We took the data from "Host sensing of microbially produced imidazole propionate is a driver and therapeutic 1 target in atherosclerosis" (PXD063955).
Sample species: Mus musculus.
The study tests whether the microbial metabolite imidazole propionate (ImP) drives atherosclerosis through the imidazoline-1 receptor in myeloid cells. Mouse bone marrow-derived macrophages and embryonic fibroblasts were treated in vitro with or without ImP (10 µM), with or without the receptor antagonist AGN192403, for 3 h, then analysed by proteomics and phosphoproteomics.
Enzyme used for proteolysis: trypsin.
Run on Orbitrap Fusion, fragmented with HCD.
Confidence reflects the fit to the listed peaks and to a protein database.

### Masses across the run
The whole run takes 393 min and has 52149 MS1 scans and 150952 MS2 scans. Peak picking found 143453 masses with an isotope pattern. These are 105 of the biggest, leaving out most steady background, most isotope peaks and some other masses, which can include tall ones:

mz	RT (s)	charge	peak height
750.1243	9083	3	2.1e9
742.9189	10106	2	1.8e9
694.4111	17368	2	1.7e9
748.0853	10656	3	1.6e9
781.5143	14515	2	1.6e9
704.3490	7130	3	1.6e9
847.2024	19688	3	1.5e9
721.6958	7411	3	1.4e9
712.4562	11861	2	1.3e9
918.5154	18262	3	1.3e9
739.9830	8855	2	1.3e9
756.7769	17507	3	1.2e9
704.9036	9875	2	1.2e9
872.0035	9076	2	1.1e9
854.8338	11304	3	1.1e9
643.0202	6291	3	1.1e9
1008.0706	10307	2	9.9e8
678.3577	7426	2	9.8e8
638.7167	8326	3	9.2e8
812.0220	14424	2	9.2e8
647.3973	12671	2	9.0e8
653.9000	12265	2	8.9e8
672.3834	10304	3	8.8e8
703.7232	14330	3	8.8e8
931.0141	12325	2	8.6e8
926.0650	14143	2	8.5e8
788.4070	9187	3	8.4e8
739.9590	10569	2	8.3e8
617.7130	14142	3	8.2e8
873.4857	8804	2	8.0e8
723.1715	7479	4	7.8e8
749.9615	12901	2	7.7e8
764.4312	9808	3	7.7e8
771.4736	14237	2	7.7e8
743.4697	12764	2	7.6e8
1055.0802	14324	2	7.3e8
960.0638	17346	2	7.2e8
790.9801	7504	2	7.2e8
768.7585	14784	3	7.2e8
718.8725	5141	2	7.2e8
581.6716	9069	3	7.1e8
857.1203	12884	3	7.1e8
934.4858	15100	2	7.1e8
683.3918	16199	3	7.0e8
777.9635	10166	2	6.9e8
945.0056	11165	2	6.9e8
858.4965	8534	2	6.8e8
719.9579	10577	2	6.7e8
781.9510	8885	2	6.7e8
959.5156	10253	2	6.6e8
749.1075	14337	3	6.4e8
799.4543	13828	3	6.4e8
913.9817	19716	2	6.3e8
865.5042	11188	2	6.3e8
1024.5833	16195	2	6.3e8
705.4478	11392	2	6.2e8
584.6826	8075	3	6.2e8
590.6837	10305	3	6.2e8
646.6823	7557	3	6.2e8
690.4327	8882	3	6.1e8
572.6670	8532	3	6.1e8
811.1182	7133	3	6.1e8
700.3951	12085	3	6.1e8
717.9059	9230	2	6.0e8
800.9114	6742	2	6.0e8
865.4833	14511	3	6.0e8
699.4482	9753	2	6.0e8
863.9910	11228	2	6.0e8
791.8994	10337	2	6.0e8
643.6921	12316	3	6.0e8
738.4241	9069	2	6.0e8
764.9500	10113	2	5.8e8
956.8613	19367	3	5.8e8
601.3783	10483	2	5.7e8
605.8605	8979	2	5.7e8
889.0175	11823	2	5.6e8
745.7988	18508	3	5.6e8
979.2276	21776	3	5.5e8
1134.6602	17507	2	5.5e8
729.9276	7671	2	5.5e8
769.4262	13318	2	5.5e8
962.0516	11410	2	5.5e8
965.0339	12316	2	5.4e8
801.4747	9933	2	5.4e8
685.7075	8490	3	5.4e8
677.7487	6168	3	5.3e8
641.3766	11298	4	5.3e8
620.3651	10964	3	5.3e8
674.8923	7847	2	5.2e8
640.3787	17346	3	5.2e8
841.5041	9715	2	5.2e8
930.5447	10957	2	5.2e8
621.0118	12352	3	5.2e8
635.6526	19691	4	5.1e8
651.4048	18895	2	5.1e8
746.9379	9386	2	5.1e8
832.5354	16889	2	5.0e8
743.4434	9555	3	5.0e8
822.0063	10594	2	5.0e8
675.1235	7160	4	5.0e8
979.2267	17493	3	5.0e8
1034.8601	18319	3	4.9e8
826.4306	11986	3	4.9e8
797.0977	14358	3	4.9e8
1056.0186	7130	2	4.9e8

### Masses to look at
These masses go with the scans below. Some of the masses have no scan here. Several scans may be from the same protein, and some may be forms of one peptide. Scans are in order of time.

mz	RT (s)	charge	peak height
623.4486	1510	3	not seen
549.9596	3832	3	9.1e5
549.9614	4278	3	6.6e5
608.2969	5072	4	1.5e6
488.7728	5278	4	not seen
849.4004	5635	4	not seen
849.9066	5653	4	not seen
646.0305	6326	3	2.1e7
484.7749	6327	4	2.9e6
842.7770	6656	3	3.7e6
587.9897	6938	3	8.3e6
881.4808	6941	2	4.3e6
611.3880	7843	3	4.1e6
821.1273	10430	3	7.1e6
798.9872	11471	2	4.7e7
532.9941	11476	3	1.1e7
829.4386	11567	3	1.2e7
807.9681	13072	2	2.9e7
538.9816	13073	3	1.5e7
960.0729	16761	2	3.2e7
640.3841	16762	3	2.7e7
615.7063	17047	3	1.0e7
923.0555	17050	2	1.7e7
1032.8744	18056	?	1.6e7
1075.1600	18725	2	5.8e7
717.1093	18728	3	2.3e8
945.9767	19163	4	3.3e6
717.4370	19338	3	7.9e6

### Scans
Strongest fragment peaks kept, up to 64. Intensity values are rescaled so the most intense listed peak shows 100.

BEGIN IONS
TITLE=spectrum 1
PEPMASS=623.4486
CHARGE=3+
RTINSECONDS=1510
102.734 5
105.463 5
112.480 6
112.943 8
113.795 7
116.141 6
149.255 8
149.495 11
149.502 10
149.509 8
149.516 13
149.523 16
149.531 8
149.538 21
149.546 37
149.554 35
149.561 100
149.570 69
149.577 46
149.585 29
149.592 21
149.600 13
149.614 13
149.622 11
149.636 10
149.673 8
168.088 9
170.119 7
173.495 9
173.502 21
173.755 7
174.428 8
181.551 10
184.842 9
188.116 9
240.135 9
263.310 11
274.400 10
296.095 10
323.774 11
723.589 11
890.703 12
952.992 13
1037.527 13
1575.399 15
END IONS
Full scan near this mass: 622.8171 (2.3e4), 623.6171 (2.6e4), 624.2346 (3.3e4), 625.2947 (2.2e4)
Marked peaks: none
Sequence: none found

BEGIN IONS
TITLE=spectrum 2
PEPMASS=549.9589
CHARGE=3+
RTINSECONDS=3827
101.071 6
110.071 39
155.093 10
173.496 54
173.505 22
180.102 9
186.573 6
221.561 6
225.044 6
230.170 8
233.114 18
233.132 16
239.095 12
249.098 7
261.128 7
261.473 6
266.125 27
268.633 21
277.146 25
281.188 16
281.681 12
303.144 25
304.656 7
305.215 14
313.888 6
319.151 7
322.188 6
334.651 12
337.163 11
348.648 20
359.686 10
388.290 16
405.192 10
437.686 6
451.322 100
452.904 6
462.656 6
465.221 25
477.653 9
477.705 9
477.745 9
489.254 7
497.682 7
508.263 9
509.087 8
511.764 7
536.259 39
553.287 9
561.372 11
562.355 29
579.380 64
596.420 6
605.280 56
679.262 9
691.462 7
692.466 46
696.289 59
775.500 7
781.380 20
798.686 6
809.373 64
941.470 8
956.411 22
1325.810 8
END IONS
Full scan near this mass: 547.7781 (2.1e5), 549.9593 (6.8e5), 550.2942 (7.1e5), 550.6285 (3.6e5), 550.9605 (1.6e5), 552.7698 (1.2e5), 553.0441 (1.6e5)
Marked peaks:
101.07,immonium Q
110.07,immonium H
233.11,b4++
233.13,internal LM(ox)-CO
249.10,b2-NH3
261.13,internal LM(ox)
266.13,b2
268.63,b5++
281.68,y2-NH3++
305.22,intact tag
319.15,b3-H2O
337.16,b3
348.65,b6++
405.19,b7++
451.32,y1
465.22,b4
508.26,a5
536.26,b5
561.37,y2-H2O
562.36,y2-NH3
579.38,y2
679.26,b6-NH3
692.47,y3
696.29,b6
775.50,y4-CH4SO
781.38,a7
809.37,b7
956.41,b8
Sequence: HQAQAC(cam)LM(ox)LQK(tmtpro), 99%
From: Myb-binding protein 1A (Mybbp1a, Q7TPV4)

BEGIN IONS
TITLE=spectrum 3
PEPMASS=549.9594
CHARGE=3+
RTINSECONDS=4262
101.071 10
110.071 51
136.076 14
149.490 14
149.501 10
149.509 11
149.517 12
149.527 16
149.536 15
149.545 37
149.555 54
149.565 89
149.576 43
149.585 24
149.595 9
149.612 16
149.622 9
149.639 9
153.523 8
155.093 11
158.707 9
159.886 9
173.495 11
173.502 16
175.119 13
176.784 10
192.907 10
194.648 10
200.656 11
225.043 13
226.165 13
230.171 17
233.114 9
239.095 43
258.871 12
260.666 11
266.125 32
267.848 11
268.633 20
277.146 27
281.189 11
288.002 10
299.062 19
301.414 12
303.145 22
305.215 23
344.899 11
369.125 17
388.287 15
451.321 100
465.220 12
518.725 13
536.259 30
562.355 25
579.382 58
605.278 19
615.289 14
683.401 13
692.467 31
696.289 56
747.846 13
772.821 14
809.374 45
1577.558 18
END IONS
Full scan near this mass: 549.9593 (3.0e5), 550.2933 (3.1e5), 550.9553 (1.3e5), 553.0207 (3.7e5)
Same precursor as scan 2, but 7 min later. The peaks in common include that scan's b4++, b5, b5++, b6, b7, y1, y2 and y3.
Marked peaks:
101.07,immonium Q
110.07,immonium H
226.17,y1++
233.11,b4++
266.13,b2
268.63,b5++
305.22,intact tag
451.32,y1
465.22,b4
536.26,b5
562.36,y2-NH3
579.38,y2
692.47,y3
696.29,b6
809.37,b7
Sequence: HQAQAC(cam)LM(ox)LQK(tmtpro), 99%
From: Myb-binding protein 1A (Mybbp1a, Q7TPV4)

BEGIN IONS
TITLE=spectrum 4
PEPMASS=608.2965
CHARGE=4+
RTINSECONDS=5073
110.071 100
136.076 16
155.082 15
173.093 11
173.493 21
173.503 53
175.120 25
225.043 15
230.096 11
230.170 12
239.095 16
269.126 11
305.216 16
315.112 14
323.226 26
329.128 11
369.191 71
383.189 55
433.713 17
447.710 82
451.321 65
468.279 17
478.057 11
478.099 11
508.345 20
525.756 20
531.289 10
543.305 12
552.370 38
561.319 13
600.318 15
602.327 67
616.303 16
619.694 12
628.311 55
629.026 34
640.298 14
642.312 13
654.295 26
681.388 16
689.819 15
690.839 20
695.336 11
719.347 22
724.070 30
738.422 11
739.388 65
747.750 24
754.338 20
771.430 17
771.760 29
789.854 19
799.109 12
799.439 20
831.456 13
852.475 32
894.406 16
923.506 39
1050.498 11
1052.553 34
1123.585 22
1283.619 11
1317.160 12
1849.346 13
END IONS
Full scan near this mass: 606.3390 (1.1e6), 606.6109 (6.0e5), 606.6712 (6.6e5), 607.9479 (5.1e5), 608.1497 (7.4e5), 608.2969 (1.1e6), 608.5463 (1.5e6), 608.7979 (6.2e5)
Marked peaks:
110.07,immonium H
136.08,immonium Y
155.08,internal GP
175.12,y1
305.22,intact tag
315.11,internal GPC(cam)
329.13,internal PC(cam)A
383.19,b3++
447.71,b4++
468.28,b1
525.76,b6++
531.29,y4
600.32,a2
602.33,y5
628.31,b2
642.31,y11++
654.30,b8++
689.82,b9++
690.84,y12++
719.35,y13++
739.39,y6
754.34,b10++
789.85,b11++
852.48,y7
894.41,b4
923.51,y8
1050.50,b6
1052.55,y9
1123.59,y10
1283.62,y11
Sequence: (tmtpro)-YC(cam)HEVGPC(cam)AEALHAQVER, 99%
From: Myb-binding protein 1A (Mybbp1a, Q7TPV4)

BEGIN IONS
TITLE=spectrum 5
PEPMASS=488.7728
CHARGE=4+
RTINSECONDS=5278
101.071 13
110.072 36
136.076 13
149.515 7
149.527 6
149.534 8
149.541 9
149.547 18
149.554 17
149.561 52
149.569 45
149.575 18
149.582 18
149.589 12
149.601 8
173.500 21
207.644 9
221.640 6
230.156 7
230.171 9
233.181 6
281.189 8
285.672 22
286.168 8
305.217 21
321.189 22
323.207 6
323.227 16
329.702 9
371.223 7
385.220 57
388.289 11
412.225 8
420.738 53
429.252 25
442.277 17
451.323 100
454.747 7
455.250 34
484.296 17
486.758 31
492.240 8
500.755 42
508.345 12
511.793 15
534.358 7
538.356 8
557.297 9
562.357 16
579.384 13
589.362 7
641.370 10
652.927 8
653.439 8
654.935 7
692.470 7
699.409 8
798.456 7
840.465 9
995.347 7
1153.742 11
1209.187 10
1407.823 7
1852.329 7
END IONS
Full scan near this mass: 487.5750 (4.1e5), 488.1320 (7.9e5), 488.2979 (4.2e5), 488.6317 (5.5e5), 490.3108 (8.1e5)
Against scan 3, this peptide measures about 304.21 Da heavier. The peaks in common include that scan's y1, y2 and y3. Shifted by that mass, divided by the ion's charge: that scan's b4++ to 385.22, b5 to 840.47, b5++ to 420.74.
Marked peaks:
101.07,immonium Q
110.07,immonium H
221.64,b1++
285.67,b2++
305.22,intact tag
321.19,b3++
385.22,b4++
412.23,b5-NH3++
420.74,b5++
442.28,b1
451.32,y1
492.24,b6-NH3++
500.76,b6++
557.30,b7++
562.36,y2-NH3
579.38,y2
641.37,b3
692.47,y3
840.47,b5
Sequence: (tmtpro)-HQAQAC(cam)LM(ox)LQK(tmtpro), 99%
From: Myb-binding protein 1A (Mybbp1a, Q7TPV4)

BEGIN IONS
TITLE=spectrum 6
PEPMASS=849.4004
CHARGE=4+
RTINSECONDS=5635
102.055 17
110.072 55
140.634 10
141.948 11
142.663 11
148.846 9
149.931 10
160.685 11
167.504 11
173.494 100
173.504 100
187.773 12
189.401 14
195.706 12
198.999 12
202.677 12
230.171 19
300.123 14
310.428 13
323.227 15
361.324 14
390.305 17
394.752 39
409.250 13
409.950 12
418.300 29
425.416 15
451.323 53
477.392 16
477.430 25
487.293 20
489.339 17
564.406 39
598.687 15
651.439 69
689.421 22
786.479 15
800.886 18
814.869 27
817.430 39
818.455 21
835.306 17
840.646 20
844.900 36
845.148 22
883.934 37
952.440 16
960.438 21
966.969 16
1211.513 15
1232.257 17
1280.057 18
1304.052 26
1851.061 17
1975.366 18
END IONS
Marked peaks:
102.06,immonium E
110.07,immonium H
390.31,a1
394.75,y4++
418.30,b1
451.32,y1
487.29,y7++
489.34,b2
564.41,y2
651.44,y3
689.42,b4
814.87,b12++
818.46,b5
844.90,p-H2O++++
845.15,p-NH3++++
883.93,y13++
960.44,b14++
1211.51,b18++
1280.06,y20-H2O++
1304.05,b21++
Sequence: (tmtpro)-IAAEEEEENDGHYQEEEDGGAHSLK(tmtpro), 99%
From: Autophagy-related protein 2 homolog B (Atg2b, Q80XK6)

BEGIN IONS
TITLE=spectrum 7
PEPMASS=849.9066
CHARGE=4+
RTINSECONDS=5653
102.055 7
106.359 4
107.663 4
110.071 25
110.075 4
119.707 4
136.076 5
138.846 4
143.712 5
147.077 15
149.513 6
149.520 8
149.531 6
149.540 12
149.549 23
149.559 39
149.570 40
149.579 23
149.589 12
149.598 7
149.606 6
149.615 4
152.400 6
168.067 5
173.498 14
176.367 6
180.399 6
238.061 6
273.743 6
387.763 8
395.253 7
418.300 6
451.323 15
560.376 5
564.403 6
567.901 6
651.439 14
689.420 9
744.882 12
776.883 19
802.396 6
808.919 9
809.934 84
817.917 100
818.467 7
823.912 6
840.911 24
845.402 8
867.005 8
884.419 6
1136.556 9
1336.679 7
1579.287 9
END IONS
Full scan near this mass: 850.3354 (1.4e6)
Marked peaks:
102.06,immonium E
110.07,immonium H
136.08,immonium Y
418.30,b1
451.32,y1
560.38,b3
564.40,y2
651.44,y3
689.42,b4
802.40,y12++
818.47,b5
Sequence: (tmtpro)-IAAEEEEENDGHYQEEEDGGAHSLK(tmtpro) picked at isotope +2, 85%; another sequence or form, 15%
From: Autophagy-related protein 2 homolog B (Atg2b, Q80XK6)

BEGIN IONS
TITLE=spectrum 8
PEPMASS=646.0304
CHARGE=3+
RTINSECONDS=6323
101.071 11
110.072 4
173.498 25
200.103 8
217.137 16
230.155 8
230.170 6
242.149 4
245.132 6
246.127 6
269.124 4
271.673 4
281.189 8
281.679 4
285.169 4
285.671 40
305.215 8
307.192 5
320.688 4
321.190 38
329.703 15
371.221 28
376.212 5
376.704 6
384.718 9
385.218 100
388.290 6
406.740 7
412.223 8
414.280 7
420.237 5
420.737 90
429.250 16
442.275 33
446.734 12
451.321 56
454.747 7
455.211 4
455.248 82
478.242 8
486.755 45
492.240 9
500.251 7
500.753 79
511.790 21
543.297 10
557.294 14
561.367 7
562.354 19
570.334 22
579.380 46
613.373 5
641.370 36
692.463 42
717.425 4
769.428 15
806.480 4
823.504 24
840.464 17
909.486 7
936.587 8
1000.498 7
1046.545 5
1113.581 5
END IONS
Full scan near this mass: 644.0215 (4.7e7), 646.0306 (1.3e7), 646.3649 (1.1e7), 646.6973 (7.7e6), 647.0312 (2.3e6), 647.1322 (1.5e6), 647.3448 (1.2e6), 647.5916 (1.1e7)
Relative to scan 5, this peptide measures about 15.99 Da lighter. Shared peaks include that scan's b4++, b5, b5++, b6++, b7++, y1, y2 and y3.
Marked peaks:
101.07,immonium Q
110.07,immonium H
200.10,internal QA
217.14,internal LM-CO
242.15,internal LQ
245.13,internal LM
281.68,y2-NH3++
285.67,b2++
305.22,intact tag
321.19,b3++
376.21,b4-H2O++
376.70,b4-NH3++
385.22,b4++
412.22,b5-NH3++
414.28,a1
420.74,b5++
442.28,b1
451.32,y1
492.24,b6-NH3++
500.75,b6++
557.29,b7++
561.37,y2-H2O
562.35,y2-NH3
570.33,b2
579.38,y2
613.37,a3
641.37,b3
692.46,y3
769.43,b4
806.48,y4-NH3
823.50,y4
840.46,b5
936.59,y5
1000.50,b6
1113.58,b7
Sequence: (tmtpro)-HQAQAC(cam)LMLQK(tmtpro), 99%
From: Myb-binding protein 1A (Mybbp1a, Q7TPV4)

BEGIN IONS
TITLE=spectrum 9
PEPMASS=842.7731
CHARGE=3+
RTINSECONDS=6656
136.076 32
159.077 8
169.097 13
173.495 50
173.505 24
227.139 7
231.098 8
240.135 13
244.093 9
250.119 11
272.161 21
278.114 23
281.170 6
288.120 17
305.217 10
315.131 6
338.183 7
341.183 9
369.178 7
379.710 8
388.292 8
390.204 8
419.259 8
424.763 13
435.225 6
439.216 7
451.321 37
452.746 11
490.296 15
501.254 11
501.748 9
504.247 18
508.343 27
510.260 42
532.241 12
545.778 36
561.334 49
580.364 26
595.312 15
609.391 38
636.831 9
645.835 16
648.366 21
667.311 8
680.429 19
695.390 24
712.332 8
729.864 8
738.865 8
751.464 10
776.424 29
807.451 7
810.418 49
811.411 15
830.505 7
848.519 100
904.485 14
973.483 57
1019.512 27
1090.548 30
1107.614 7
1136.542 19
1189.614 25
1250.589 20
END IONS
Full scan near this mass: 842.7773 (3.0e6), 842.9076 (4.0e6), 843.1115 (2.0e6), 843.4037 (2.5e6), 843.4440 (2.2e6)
Marked peaks:
240.14,internal PAA
272.16,internal AVT
288.12,internal TEG
305.22,intact tag
315.13,internal QDA
341.18,internal PAAT
419.26,b1
424.76,y6++
451.32,y1
490.30,b2
508.34,y2
561.33,b3
609.39,y3
648.37,b4
680.43,y4
751.46,y5
776.42,b5
830.51,y6-H2O
848.52,y6
904.49,b6
1019.51,b7
1090.55,b8
1107.61,y9
1189.61,b9
Sequence: (tmtpro)-NAASQQDAVTEGAMPAATGK(tmtpro), 99%
From: Myb-binding protein 1A (Mybbp1a, Q7TPV4)

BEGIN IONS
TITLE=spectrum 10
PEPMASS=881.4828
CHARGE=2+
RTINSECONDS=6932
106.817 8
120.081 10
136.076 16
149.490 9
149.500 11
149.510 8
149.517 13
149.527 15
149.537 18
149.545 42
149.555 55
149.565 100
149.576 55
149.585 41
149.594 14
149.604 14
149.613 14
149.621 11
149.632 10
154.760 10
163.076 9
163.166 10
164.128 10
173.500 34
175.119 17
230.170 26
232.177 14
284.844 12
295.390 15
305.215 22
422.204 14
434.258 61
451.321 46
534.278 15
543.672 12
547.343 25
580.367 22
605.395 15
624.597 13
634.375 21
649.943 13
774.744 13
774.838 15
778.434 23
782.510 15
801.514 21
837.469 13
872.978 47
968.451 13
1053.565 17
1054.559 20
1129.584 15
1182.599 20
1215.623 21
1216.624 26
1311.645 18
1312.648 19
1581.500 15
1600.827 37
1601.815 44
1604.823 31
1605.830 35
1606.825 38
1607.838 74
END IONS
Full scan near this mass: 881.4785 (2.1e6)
Marked peaks:
120.08,immonium F
305.22,intact tag
434.26,b1
451.32,y1
547.34,b2
580.37,y2
634.38,b3
778.43,b5
837.47,y4
872.98,p-NH3++
1053.57,b7
1182.60,b8
1215.62,y8
1216.62,y8 iso1
1311.65,b9
1312.65,b9 iso1
Sequence: (tmtpro)-ELSGSFQEEK(tmtpro), 99%
From: Autophagy-related protein 2 homolog B (Atg2b, Q80XK6)

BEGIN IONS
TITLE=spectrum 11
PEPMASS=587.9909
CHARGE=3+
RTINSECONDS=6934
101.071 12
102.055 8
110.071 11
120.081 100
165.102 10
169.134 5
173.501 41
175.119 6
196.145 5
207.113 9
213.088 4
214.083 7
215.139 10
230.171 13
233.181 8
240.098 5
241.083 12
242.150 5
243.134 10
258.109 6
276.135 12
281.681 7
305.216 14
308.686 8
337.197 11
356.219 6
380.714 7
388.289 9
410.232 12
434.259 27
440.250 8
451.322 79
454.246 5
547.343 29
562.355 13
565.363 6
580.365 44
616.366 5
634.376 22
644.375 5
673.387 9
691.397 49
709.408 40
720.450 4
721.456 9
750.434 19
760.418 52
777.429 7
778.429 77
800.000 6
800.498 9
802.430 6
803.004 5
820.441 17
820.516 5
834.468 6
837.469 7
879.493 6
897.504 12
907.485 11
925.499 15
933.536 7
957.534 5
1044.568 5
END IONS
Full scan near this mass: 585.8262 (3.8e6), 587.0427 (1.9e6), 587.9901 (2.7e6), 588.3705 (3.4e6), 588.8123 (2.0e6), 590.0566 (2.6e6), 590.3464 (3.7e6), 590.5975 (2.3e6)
Same neutral mass as scan 10, at another charge and at about the same time. Recurring here: that scan's b1, b2, b3, b5, y1, y2 and y4.
Marked peaks:
101.07,immonium Q
102.06,immonium E
120.08,immonium F
240.10,internal QE-H2O
258.11,internal QE
276.14,internal FQ
281.68,y2-H2O++
305.22,intact tag
410.23,y4-H2O++
434.26,b1
451.32,y1
547.34,b2
562.36,y2-H2O
580.37,y2
616.37,b3-H2O
634.38,b3
673.39,b4-H2O
691.40,b4
709.41,y3
750.43,a5
760.42,b5-H2O
778.43,b5
820.44,y4-NH3
837.47,y4
897.50,a6
907.49,b6-H2O
925.50,b6
Sequence: (tmtpro)-ELSGSFQEEK(tmtpro), 99%
From: Autophagy-related protein 2 homolog B (Atg2b, Q80XK6)

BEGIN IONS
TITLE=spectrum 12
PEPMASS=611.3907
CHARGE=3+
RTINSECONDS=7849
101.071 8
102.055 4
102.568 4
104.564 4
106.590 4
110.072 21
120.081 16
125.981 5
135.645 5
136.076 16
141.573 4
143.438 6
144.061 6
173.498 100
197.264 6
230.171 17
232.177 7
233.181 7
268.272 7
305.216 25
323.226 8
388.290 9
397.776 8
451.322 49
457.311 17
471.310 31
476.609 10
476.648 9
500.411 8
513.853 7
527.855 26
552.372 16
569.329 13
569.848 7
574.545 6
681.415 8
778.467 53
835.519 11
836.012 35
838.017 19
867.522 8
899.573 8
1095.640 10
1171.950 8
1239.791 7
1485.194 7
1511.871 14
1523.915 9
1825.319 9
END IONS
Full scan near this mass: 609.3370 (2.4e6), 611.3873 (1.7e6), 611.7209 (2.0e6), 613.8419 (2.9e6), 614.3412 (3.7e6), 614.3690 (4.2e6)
Marked peaks:
102.06,immonium E
120.08,immonium F
305.22,intact tag
397.78,b2++
451.32,y1
471.31,b3++
527.86,b4++
552.37,y2
681.42,y3
778.47,y4
1095.64,y7
Sequence: (tmtpro)-K(tmtpro)GFLPETK(tmtpro), 99%
From: Myb-binding protein 1A (Mybbp1a, Q7TPV4)

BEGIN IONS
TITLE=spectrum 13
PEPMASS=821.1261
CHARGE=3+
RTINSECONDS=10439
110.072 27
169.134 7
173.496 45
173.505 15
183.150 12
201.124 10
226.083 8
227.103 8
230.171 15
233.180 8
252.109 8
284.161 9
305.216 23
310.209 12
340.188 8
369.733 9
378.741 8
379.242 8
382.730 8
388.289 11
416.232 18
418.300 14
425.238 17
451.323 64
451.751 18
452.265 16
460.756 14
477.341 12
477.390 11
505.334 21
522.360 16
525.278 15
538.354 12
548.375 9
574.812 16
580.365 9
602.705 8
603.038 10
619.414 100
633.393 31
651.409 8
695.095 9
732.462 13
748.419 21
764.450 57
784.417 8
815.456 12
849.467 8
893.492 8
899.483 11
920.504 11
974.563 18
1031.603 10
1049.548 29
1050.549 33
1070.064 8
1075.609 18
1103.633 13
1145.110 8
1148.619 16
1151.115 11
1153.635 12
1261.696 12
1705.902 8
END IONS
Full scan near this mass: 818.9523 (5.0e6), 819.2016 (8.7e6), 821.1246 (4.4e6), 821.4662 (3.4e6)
Marked peaks:
284.16,internal PVS
305.22,intact tag
340.19,internal PIE
382.73,y4++
418.30,b1
451.32,y1
477.34,a2
505.33,b2
538.35,y2
633.39,b3
732.46,b4
764.45,y4
815.46,p-NH3+++
893.49,y5
974.56,b7
1075.61,b8
1103.63,y7
Sequence: (tmtpro)-LSQVNGATPVSPIEPESK(tmtpro), 90%
From: Myb-binding protein 1A (Mybbp1a, Q7TPV4)
Probably mixed in: (tmtpro)-SLQDTAEVLSLENHPAK(tmtpro), 3+, precursor 820.79. Ions: y2 522.36, y3 619.41, b4 748.42, b5 849.47, b6 920.50, b7 1049.55, b8 1148.62, b9 1261.70

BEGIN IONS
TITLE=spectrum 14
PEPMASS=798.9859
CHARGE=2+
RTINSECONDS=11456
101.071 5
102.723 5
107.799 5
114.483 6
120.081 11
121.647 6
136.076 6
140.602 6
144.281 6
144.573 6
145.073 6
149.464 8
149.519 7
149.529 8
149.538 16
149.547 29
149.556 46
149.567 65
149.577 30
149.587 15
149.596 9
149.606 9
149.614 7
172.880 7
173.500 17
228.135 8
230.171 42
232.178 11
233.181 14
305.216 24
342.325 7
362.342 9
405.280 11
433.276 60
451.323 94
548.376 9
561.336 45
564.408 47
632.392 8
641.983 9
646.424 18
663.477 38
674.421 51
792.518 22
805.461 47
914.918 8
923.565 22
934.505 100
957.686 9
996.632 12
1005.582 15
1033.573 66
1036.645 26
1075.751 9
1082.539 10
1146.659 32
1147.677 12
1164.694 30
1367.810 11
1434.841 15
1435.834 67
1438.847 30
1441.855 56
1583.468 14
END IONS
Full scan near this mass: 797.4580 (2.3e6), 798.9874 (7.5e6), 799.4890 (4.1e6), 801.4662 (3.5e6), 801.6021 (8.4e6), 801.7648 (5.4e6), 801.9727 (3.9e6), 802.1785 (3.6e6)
Marked peaks:
101.07,immonium Q
305.22,intact tag
405.28,a1
433.28,b1
451.32,y1
561.34,b2
564.41,y2
646.42,a3
663.48,y3
674.42,b3
792.52,y4
805.46,b4
923.57,y5
934.51,b5
1005.58,a6
1033.57,b6
1036.65,y6
1146.66,b7
1147.68,y7-NH3
Sequence: (tmtpro)-QQLMEVLK(tmtpro), 99%
From: Myb-binding protein 1A (Mybbp1a, Q7TPV4)

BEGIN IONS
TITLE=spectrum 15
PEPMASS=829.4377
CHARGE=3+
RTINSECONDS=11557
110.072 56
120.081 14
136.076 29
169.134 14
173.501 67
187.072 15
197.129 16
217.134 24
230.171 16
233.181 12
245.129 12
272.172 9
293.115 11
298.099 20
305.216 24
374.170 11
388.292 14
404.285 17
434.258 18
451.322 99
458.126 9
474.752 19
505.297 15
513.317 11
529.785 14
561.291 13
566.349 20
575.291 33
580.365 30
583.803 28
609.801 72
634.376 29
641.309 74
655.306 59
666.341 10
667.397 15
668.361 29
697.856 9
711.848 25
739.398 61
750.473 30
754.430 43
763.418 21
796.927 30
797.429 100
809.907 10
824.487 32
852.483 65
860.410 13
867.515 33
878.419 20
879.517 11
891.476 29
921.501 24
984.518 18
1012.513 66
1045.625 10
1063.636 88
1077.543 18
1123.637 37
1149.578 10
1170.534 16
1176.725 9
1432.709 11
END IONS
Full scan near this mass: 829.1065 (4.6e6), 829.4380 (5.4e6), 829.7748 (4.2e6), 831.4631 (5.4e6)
Marked peaks:
120.08,immonium F
305.22,intact tag
451.32,y1
580.37,y2
634.38,b3
750.47,y4
763.42,b4
879.52,y5
891.48,b5
1077.54,b7
1123.64,y7
Sequence: (tmtpro)-LTDEQGEASQPFEGLEK(tmtpro), 99%
From: Autophagy-related protein 2 homolog B (Atg2b, Q80XK6)
Probably mixed in: (tmtpro)-EAYALC(cam)HC(cam)LPVLSTDK(tmtpro), 3+, precursor 829.11. Ions: b2 505.30, y2 566.35, y3 667.40, b3 668.36, b4 739.40, y4 754.43, b5 852.48, y5 867.52, b6 1012.51, y7 1063.64, b7 1149.58, y8 1176.73

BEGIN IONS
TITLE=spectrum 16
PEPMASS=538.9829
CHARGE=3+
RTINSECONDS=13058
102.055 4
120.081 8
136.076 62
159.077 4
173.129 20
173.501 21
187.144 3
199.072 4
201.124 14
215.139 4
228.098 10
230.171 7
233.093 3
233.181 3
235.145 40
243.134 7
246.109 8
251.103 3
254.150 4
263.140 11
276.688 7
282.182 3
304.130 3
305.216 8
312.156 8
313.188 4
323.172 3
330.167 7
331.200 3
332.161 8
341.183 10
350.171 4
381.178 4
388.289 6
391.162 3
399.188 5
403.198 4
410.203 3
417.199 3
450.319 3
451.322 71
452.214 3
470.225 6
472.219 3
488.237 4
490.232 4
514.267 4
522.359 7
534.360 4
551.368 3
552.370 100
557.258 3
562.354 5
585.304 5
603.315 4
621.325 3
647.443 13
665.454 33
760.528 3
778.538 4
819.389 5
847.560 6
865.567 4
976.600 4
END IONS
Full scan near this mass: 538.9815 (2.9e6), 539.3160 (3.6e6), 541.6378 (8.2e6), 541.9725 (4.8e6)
Marked peaks:
102.06,immonium E
136.08,immonium Y
159.08,internal SA
173.13,internal SL-CO
187.14,internal LT-CO
201.12,internal SL
215.14,internal LT
228.10,internal SAS-H2O
233.09,internal YS-H2O
235.15,a2
243.13,internal LE
246.11,internal SAS
251.10,internal YS
263.14,b2
276.69,y2++
305.22,intact tag
312.16,internal SLE-H2O
330.17,internal SLE
332.16,b3-H2O
350.17,b3
403.20,b4-H2O
417.20,internal SLES
451.32,y1
490.23,b5-H2O
534.36,y2-H2O
552.37,y2
603.32,b6-H2O
621.33,b6
647.44,y3-H2O
665.45,y3
760.53,y4-H2O
778.54,y4
819.39,b8-H2O
847.56,y5-H2O
865.57,y5
976.60,y6-H2O
Sequence: VYSASLESLLTK(tmtpro), 99%
From: Myb-binding protein 1A (Mybbp1a, Q7TPV4)

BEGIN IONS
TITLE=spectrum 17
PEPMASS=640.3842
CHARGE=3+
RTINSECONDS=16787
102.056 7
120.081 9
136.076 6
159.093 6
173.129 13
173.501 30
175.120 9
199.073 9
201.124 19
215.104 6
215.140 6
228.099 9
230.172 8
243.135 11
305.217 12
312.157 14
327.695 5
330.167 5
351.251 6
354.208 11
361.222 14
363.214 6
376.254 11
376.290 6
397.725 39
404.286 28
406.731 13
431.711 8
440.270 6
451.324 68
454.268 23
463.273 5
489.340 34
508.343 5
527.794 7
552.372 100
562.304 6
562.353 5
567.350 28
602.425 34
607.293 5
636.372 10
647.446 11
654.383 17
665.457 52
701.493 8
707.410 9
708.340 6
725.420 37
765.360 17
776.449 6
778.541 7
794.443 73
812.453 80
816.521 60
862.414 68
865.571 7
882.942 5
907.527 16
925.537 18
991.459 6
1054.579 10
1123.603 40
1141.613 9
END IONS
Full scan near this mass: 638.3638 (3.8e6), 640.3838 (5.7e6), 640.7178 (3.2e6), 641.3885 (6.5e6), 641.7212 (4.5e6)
Compared with scan 16, this peptide measures about 304.20 Da heavier. The peaks in common include scan 16's y1, y2, y3, y4 and y5. Moved by the same mass: that scan's b2 to 567.35, b3 to 654.38, b6 to 925.54.
Marked peaks:
102.06,immonium E
136.08,immonium Y
173.13,internal SL-CO
201.12,internal SL
215.14,internal LT
243.14,internal LE
305.22,intact tag
312.16,internal SLE-H2O
330.17,internal SLE
376.29,a1
404.29,b1
451.32,y1
552.37,y2
567.35,b2
636.37,b3-H2O
647.45,y3-H2O
654.38,b3
665.46,y3
707.41,b4-H2O
725.42,b4
778.54,y4
794.44,b5-H2O
812.45,b5
865.57,y5
907.53,b6-H2O
925.54,b6
1054.58,b7
1123.60,b8-H2O
1141.61,b8
Sequence: (tmtpro)-VYSASLESLLTK(tmtpro), 99%
From: Myb-binding protein 1A (Mybbp1a, Q7TPV4)
Probably mixed in: (tmtpro)-AILVDLEPGTMDSVR, 3+, precursor 640.69. Ions: y1 175.12, y3 361.22, b2 489.34, b3 602.43, y5 607.29, b4 701.49, y6 708.34, y7 765.36, b5 816.52, y8 862.41, y9 991.46

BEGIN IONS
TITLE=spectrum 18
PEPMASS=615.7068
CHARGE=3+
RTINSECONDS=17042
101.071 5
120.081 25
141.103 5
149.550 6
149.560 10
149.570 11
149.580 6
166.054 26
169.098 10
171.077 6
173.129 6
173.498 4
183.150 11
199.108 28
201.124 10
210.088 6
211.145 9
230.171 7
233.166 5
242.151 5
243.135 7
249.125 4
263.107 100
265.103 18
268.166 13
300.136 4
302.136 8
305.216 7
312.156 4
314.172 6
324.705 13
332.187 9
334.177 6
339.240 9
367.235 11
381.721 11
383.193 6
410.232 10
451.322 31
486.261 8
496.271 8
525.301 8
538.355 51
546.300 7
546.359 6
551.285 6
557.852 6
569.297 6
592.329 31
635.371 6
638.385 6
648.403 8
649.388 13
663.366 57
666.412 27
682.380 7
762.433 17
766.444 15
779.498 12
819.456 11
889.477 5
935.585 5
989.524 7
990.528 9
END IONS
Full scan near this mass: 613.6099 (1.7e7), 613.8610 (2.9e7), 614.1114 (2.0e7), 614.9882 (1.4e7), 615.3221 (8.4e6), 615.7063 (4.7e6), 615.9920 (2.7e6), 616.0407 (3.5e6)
Marked peaks:
101.07,immonium Q
173.13,a2
201.12,b2
268.17,internal PLG
302.14,internal SVD
305.22,intact tag
324.71,y3-H2O++
367.24,internal PLGV
451.32,y1
538.36,y2
648.40,y3-H2O
649.39,y3-NH3
666.41,y3
682.38,b7-H2O
779.50,y4
935.59,y6
Sequence: LSVDLTAPLGVLQSK(tmtpro), 90%
From: Myb-binding protein 1A (Mybbp1a, Q7TPV4)

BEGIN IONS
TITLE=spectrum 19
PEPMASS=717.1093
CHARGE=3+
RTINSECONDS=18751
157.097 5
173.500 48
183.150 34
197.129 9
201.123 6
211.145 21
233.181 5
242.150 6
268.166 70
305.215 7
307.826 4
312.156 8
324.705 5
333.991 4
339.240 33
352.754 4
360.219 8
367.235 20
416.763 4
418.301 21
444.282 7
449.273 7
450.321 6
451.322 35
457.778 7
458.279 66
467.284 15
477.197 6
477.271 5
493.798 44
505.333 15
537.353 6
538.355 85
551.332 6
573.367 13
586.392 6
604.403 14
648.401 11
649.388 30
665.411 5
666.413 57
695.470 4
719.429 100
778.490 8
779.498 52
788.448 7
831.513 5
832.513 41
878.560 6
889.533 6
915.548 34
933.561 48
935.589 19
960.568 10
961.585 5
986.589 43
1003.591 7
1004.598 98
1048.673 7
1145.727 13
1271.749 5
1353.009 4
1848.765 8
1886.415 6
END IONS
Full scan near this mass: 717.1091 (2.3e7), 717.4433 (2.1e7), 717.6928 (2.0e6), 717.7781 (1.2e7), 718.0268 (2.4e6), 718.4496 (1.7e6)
Relative to scan 18, the neutral mass is about 304.21 Da heavier. The peaks in common include that scan's y1, y2, y3, y4 and y6. Moved by the same mass: that scan's b2 to 505.33.
Marked peaks:
157.10,internal GV
183.15,internal PL-CO
211.15,internal PL
242.15,internal LQ
268.17,internal PLG
305.22,intact tag
324.71,y3-H2O++
367.24,internal PLGV
418.30,b1
451.32,y1
505.33,b2
538.36,y2
573.37,y8++
586.39,b3-H2O
604.40,b3
648.40,y3-H2O
649.39,y3-NH3
666.41,y3
719.43,b4
779.50,y4
832.51,b5
878.56,y5
915.55,b6-H2O
933.56,b6
935.59,y6
986.59,b7-H2O
1004.60,b7
1048.67,y7
1145.73,y8
1271.75,b10
Sequence: (tmtpro)-LSVDLTAPLGVLQSK(tmtpro), 99%
From: Myb-binding protein 1A (Mybbp1a, Q7TPV4)

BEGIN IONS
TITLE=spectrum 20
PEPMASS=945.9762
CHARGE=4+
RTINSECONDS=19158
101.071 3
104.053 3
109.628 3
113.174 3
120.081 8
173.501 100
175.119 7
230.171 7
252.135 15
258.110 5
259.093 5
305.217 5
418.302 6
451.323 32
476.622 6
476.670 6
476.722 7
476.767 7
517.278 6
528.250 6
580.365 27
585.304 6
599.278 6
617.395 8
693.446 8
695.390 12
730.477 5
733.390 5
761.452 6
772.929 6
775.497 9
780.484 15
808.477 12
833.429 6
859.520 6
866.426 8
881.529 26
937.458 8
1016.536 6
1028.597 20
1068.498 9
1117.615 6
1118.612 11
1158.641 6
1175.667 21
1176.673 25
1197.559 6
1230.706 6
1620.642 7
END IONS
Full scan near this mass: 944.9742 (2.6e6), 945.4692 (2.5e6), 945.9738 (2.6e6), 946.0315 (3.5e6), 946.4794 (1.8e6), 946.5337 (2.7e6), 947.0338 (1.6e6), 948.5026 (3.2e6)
Marked peaks:
101.07,immonium Q
104.05,immonium M
305.22,intact tag
451.32,y1
580.37,y2
695.39,y3
733.39,b4-H2O
808.48,y4
866.43,b5
937.46,b6
1068.50,b7
1197.56,b8
Sequence: (tmtpro)-DLMSDAMEEIDLQQASAPVGPQAN(deam)GVLDEK(tmtpro), 70%; another sequence or form, 30%
From: Autophagy-related protein 2 homolog B (Atg2b, Q80XK6), if the peptide is right

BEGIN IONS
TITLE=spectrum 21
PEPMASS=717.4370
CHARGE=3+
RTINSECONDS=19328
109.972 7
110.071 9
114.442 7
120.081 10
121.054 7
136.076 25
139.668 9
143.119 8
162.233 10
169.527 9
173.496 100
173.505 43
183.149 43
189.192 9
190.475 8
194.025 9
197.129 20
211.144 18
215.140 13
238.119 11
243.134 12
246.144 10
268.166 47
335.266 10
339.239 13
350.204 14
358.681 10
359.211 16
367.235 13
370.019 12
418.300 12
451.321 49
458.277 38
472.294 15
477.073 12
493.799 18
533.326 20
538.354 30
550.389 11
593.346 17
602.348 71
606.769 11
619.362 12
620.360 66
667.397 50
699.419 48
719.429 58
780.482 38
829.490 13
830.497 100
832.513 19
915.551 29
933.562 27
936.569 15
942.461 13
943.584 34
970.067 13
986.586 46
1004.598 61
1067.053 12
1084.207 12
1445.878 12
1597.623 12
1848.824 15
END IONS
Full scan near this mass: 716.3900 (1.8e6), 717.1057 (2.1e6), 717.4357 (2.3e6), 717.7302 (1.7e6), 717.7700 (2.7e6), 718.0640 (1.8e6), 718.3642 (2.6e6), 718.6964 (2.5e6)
Compared with scan 19, the neutral mass is about 0.98 Da heavier. Recurring here: scan 19's b1, b4, b5, b6, b7, y1 and y2. Shifted by that mass: that scan's y3 to 667.40, y4 to 780.48, y6 to 936.57.
Marked peaks:
268.17,internal PLG
367.24,internal PLGV
418.30,b1
451.32,y1
538.35,y2
667.40,y3
719.43,b4
780.48,y4
832.51,b5
915.55,b6-H2O
933.56,b6
936.57,y6
986.59,b7-H2O
1004.60,b7
Sequence: (tmtpro)-LSVDLTAPLGVLQ(deam)SK(tmtpro), 80%; (tmtpro)-LSDVLTAPLGVLQ(deam)SK(tmtpro), 15%
The order of two neighbouring residues is in doubt.
From: Myb-binding protein 1A (Mybbp1a, Q7TPV4), if the peptide is right

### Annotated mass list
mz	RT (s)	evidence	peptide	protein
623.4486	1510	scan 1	unknown	-
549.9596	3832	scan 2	HQAQAC(cam)LM(ox)LQK(tmtpro)	Mybbp1a
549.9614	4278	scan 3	HQAQAC(cam)LM(ox)LQK(tmtpro)	Mybbp1a
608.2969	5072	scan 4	(tmtpro)-YC(cam)HEVGPC(cam)AEALHAQVER	Mybbp1a
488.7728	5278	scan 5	(tmtpro)-HQAQAC(cam)LM(ox)LQK(tmtpro)	Mybbp1a
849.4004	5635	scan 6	(tmtpro)-IAAEEEEENDGHYQEEEDGGAHSLK(tmtpro)	Atg2b
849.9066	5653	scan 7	(tmtpro)-IAAEEEEENDGHYQEEEDGGAHSLK(tmtpro) picked at isotope +2	Atg2b
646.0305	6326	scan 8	(tmtpro)-HQAQAC(cam)LMLQK(tmtpro)	Mybbp1a
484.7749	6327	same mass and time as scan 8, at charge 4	(tmtpro)-HQAQAC(cam)LMLQK(tmtpro)	Mybbp1a
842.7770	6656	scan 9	(tmtpro)-NAASQQDAVTEGAMPAATGK(tmtpro)	Mybbp1a
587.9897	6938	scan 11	(tmtpro)-ELSGSFQEEK(tmtpro)	Atg2b
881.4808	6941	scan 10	(tmtpro)-ELSGSFQEEK(tmtpro)	Atg2b
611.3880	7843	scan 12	(tmtpro)-K(tmtpro)GFLPETK(tmtpro)	Mybbp1a
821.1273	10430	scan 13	(tmtpro)-LSQVNGATPVSPIEPESK(tmtpro)	Mybbp1a
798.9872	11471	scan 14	(tmtpro)-QQLMEVLK(tmtpro)	Mybbp1a
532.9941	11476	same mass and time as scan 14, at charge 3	(tmtpro)-QQLMEVLK(tmtpro)	Mybbp1a
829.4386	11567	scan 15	(tmtpro)-LTDEQGEASQPFEGLEK(tmtpro)	Atg2b
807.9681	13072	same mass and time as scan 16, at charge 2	VYSASLESLLTK(tmtpro)	Mybbp1a
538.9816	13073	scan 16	VYSASLESLLTK(tmtpro)	Mybbp1a
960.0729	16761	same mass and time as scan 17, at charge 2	(tmtpro)-VYSASLESLLTK(tmtpro)	Mybbp1a
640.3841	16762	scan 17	(tmtpro)-VYSASLESLLTK(tmtpro)	Mybbp1a
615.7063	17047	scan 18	LSVDLTAPLGVLQSK(tmtpro)	Mybbp1a
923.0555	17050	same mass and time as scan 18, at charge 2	LSVDLTAPLGVLQSK(tmtpro)	Mybbp1a
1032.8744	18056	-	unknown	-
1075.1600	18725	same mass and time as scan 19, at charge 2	(tmtpro)-LSVDLTAPLGVLQSK(tmtpro)	Mybbp1a
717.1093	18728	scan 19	(tmtpro)-LSVDLTAPLGVLQSK(tmtpro)	Mybbp1a
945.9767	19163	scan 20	(tmtpro)-DLMSDAMEEIDLQQASAPVGPQAN(deam)GVLDEK(tmtpro) (uncertain)	Atg2b, if the peptide is right
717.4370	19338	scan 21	(tmtpro)-LSVDLTAPLGVLQ(deam)SK(tmtpro) (uncertain)	Mybbp1a, if the peptide is right

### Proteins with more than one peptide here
- Scans 2, 3, 4, 5, 8, 9, 12, 13, 14, 16, 17, 18 and 19: 8 peptides of Myb-binding protein 1A (Mybbp1a, Q7TPV4). These scans cover residues 757-764, 889-906, 972-983, 1023-1033, 1098-1112, 1173-1180, 1195-1214 and 1270-1287 of its 1344 residues. Scan 21 may belong here too.
- Scans 6, 7, 10, 11 and 15: 3 peptides of Autophagy-related protein 2 homolog B (Atg2b, Q80XK6). These scans cover residues 136-152, 809-818 and 863-887 of its 2075 residues. Scan 20 may belong here too.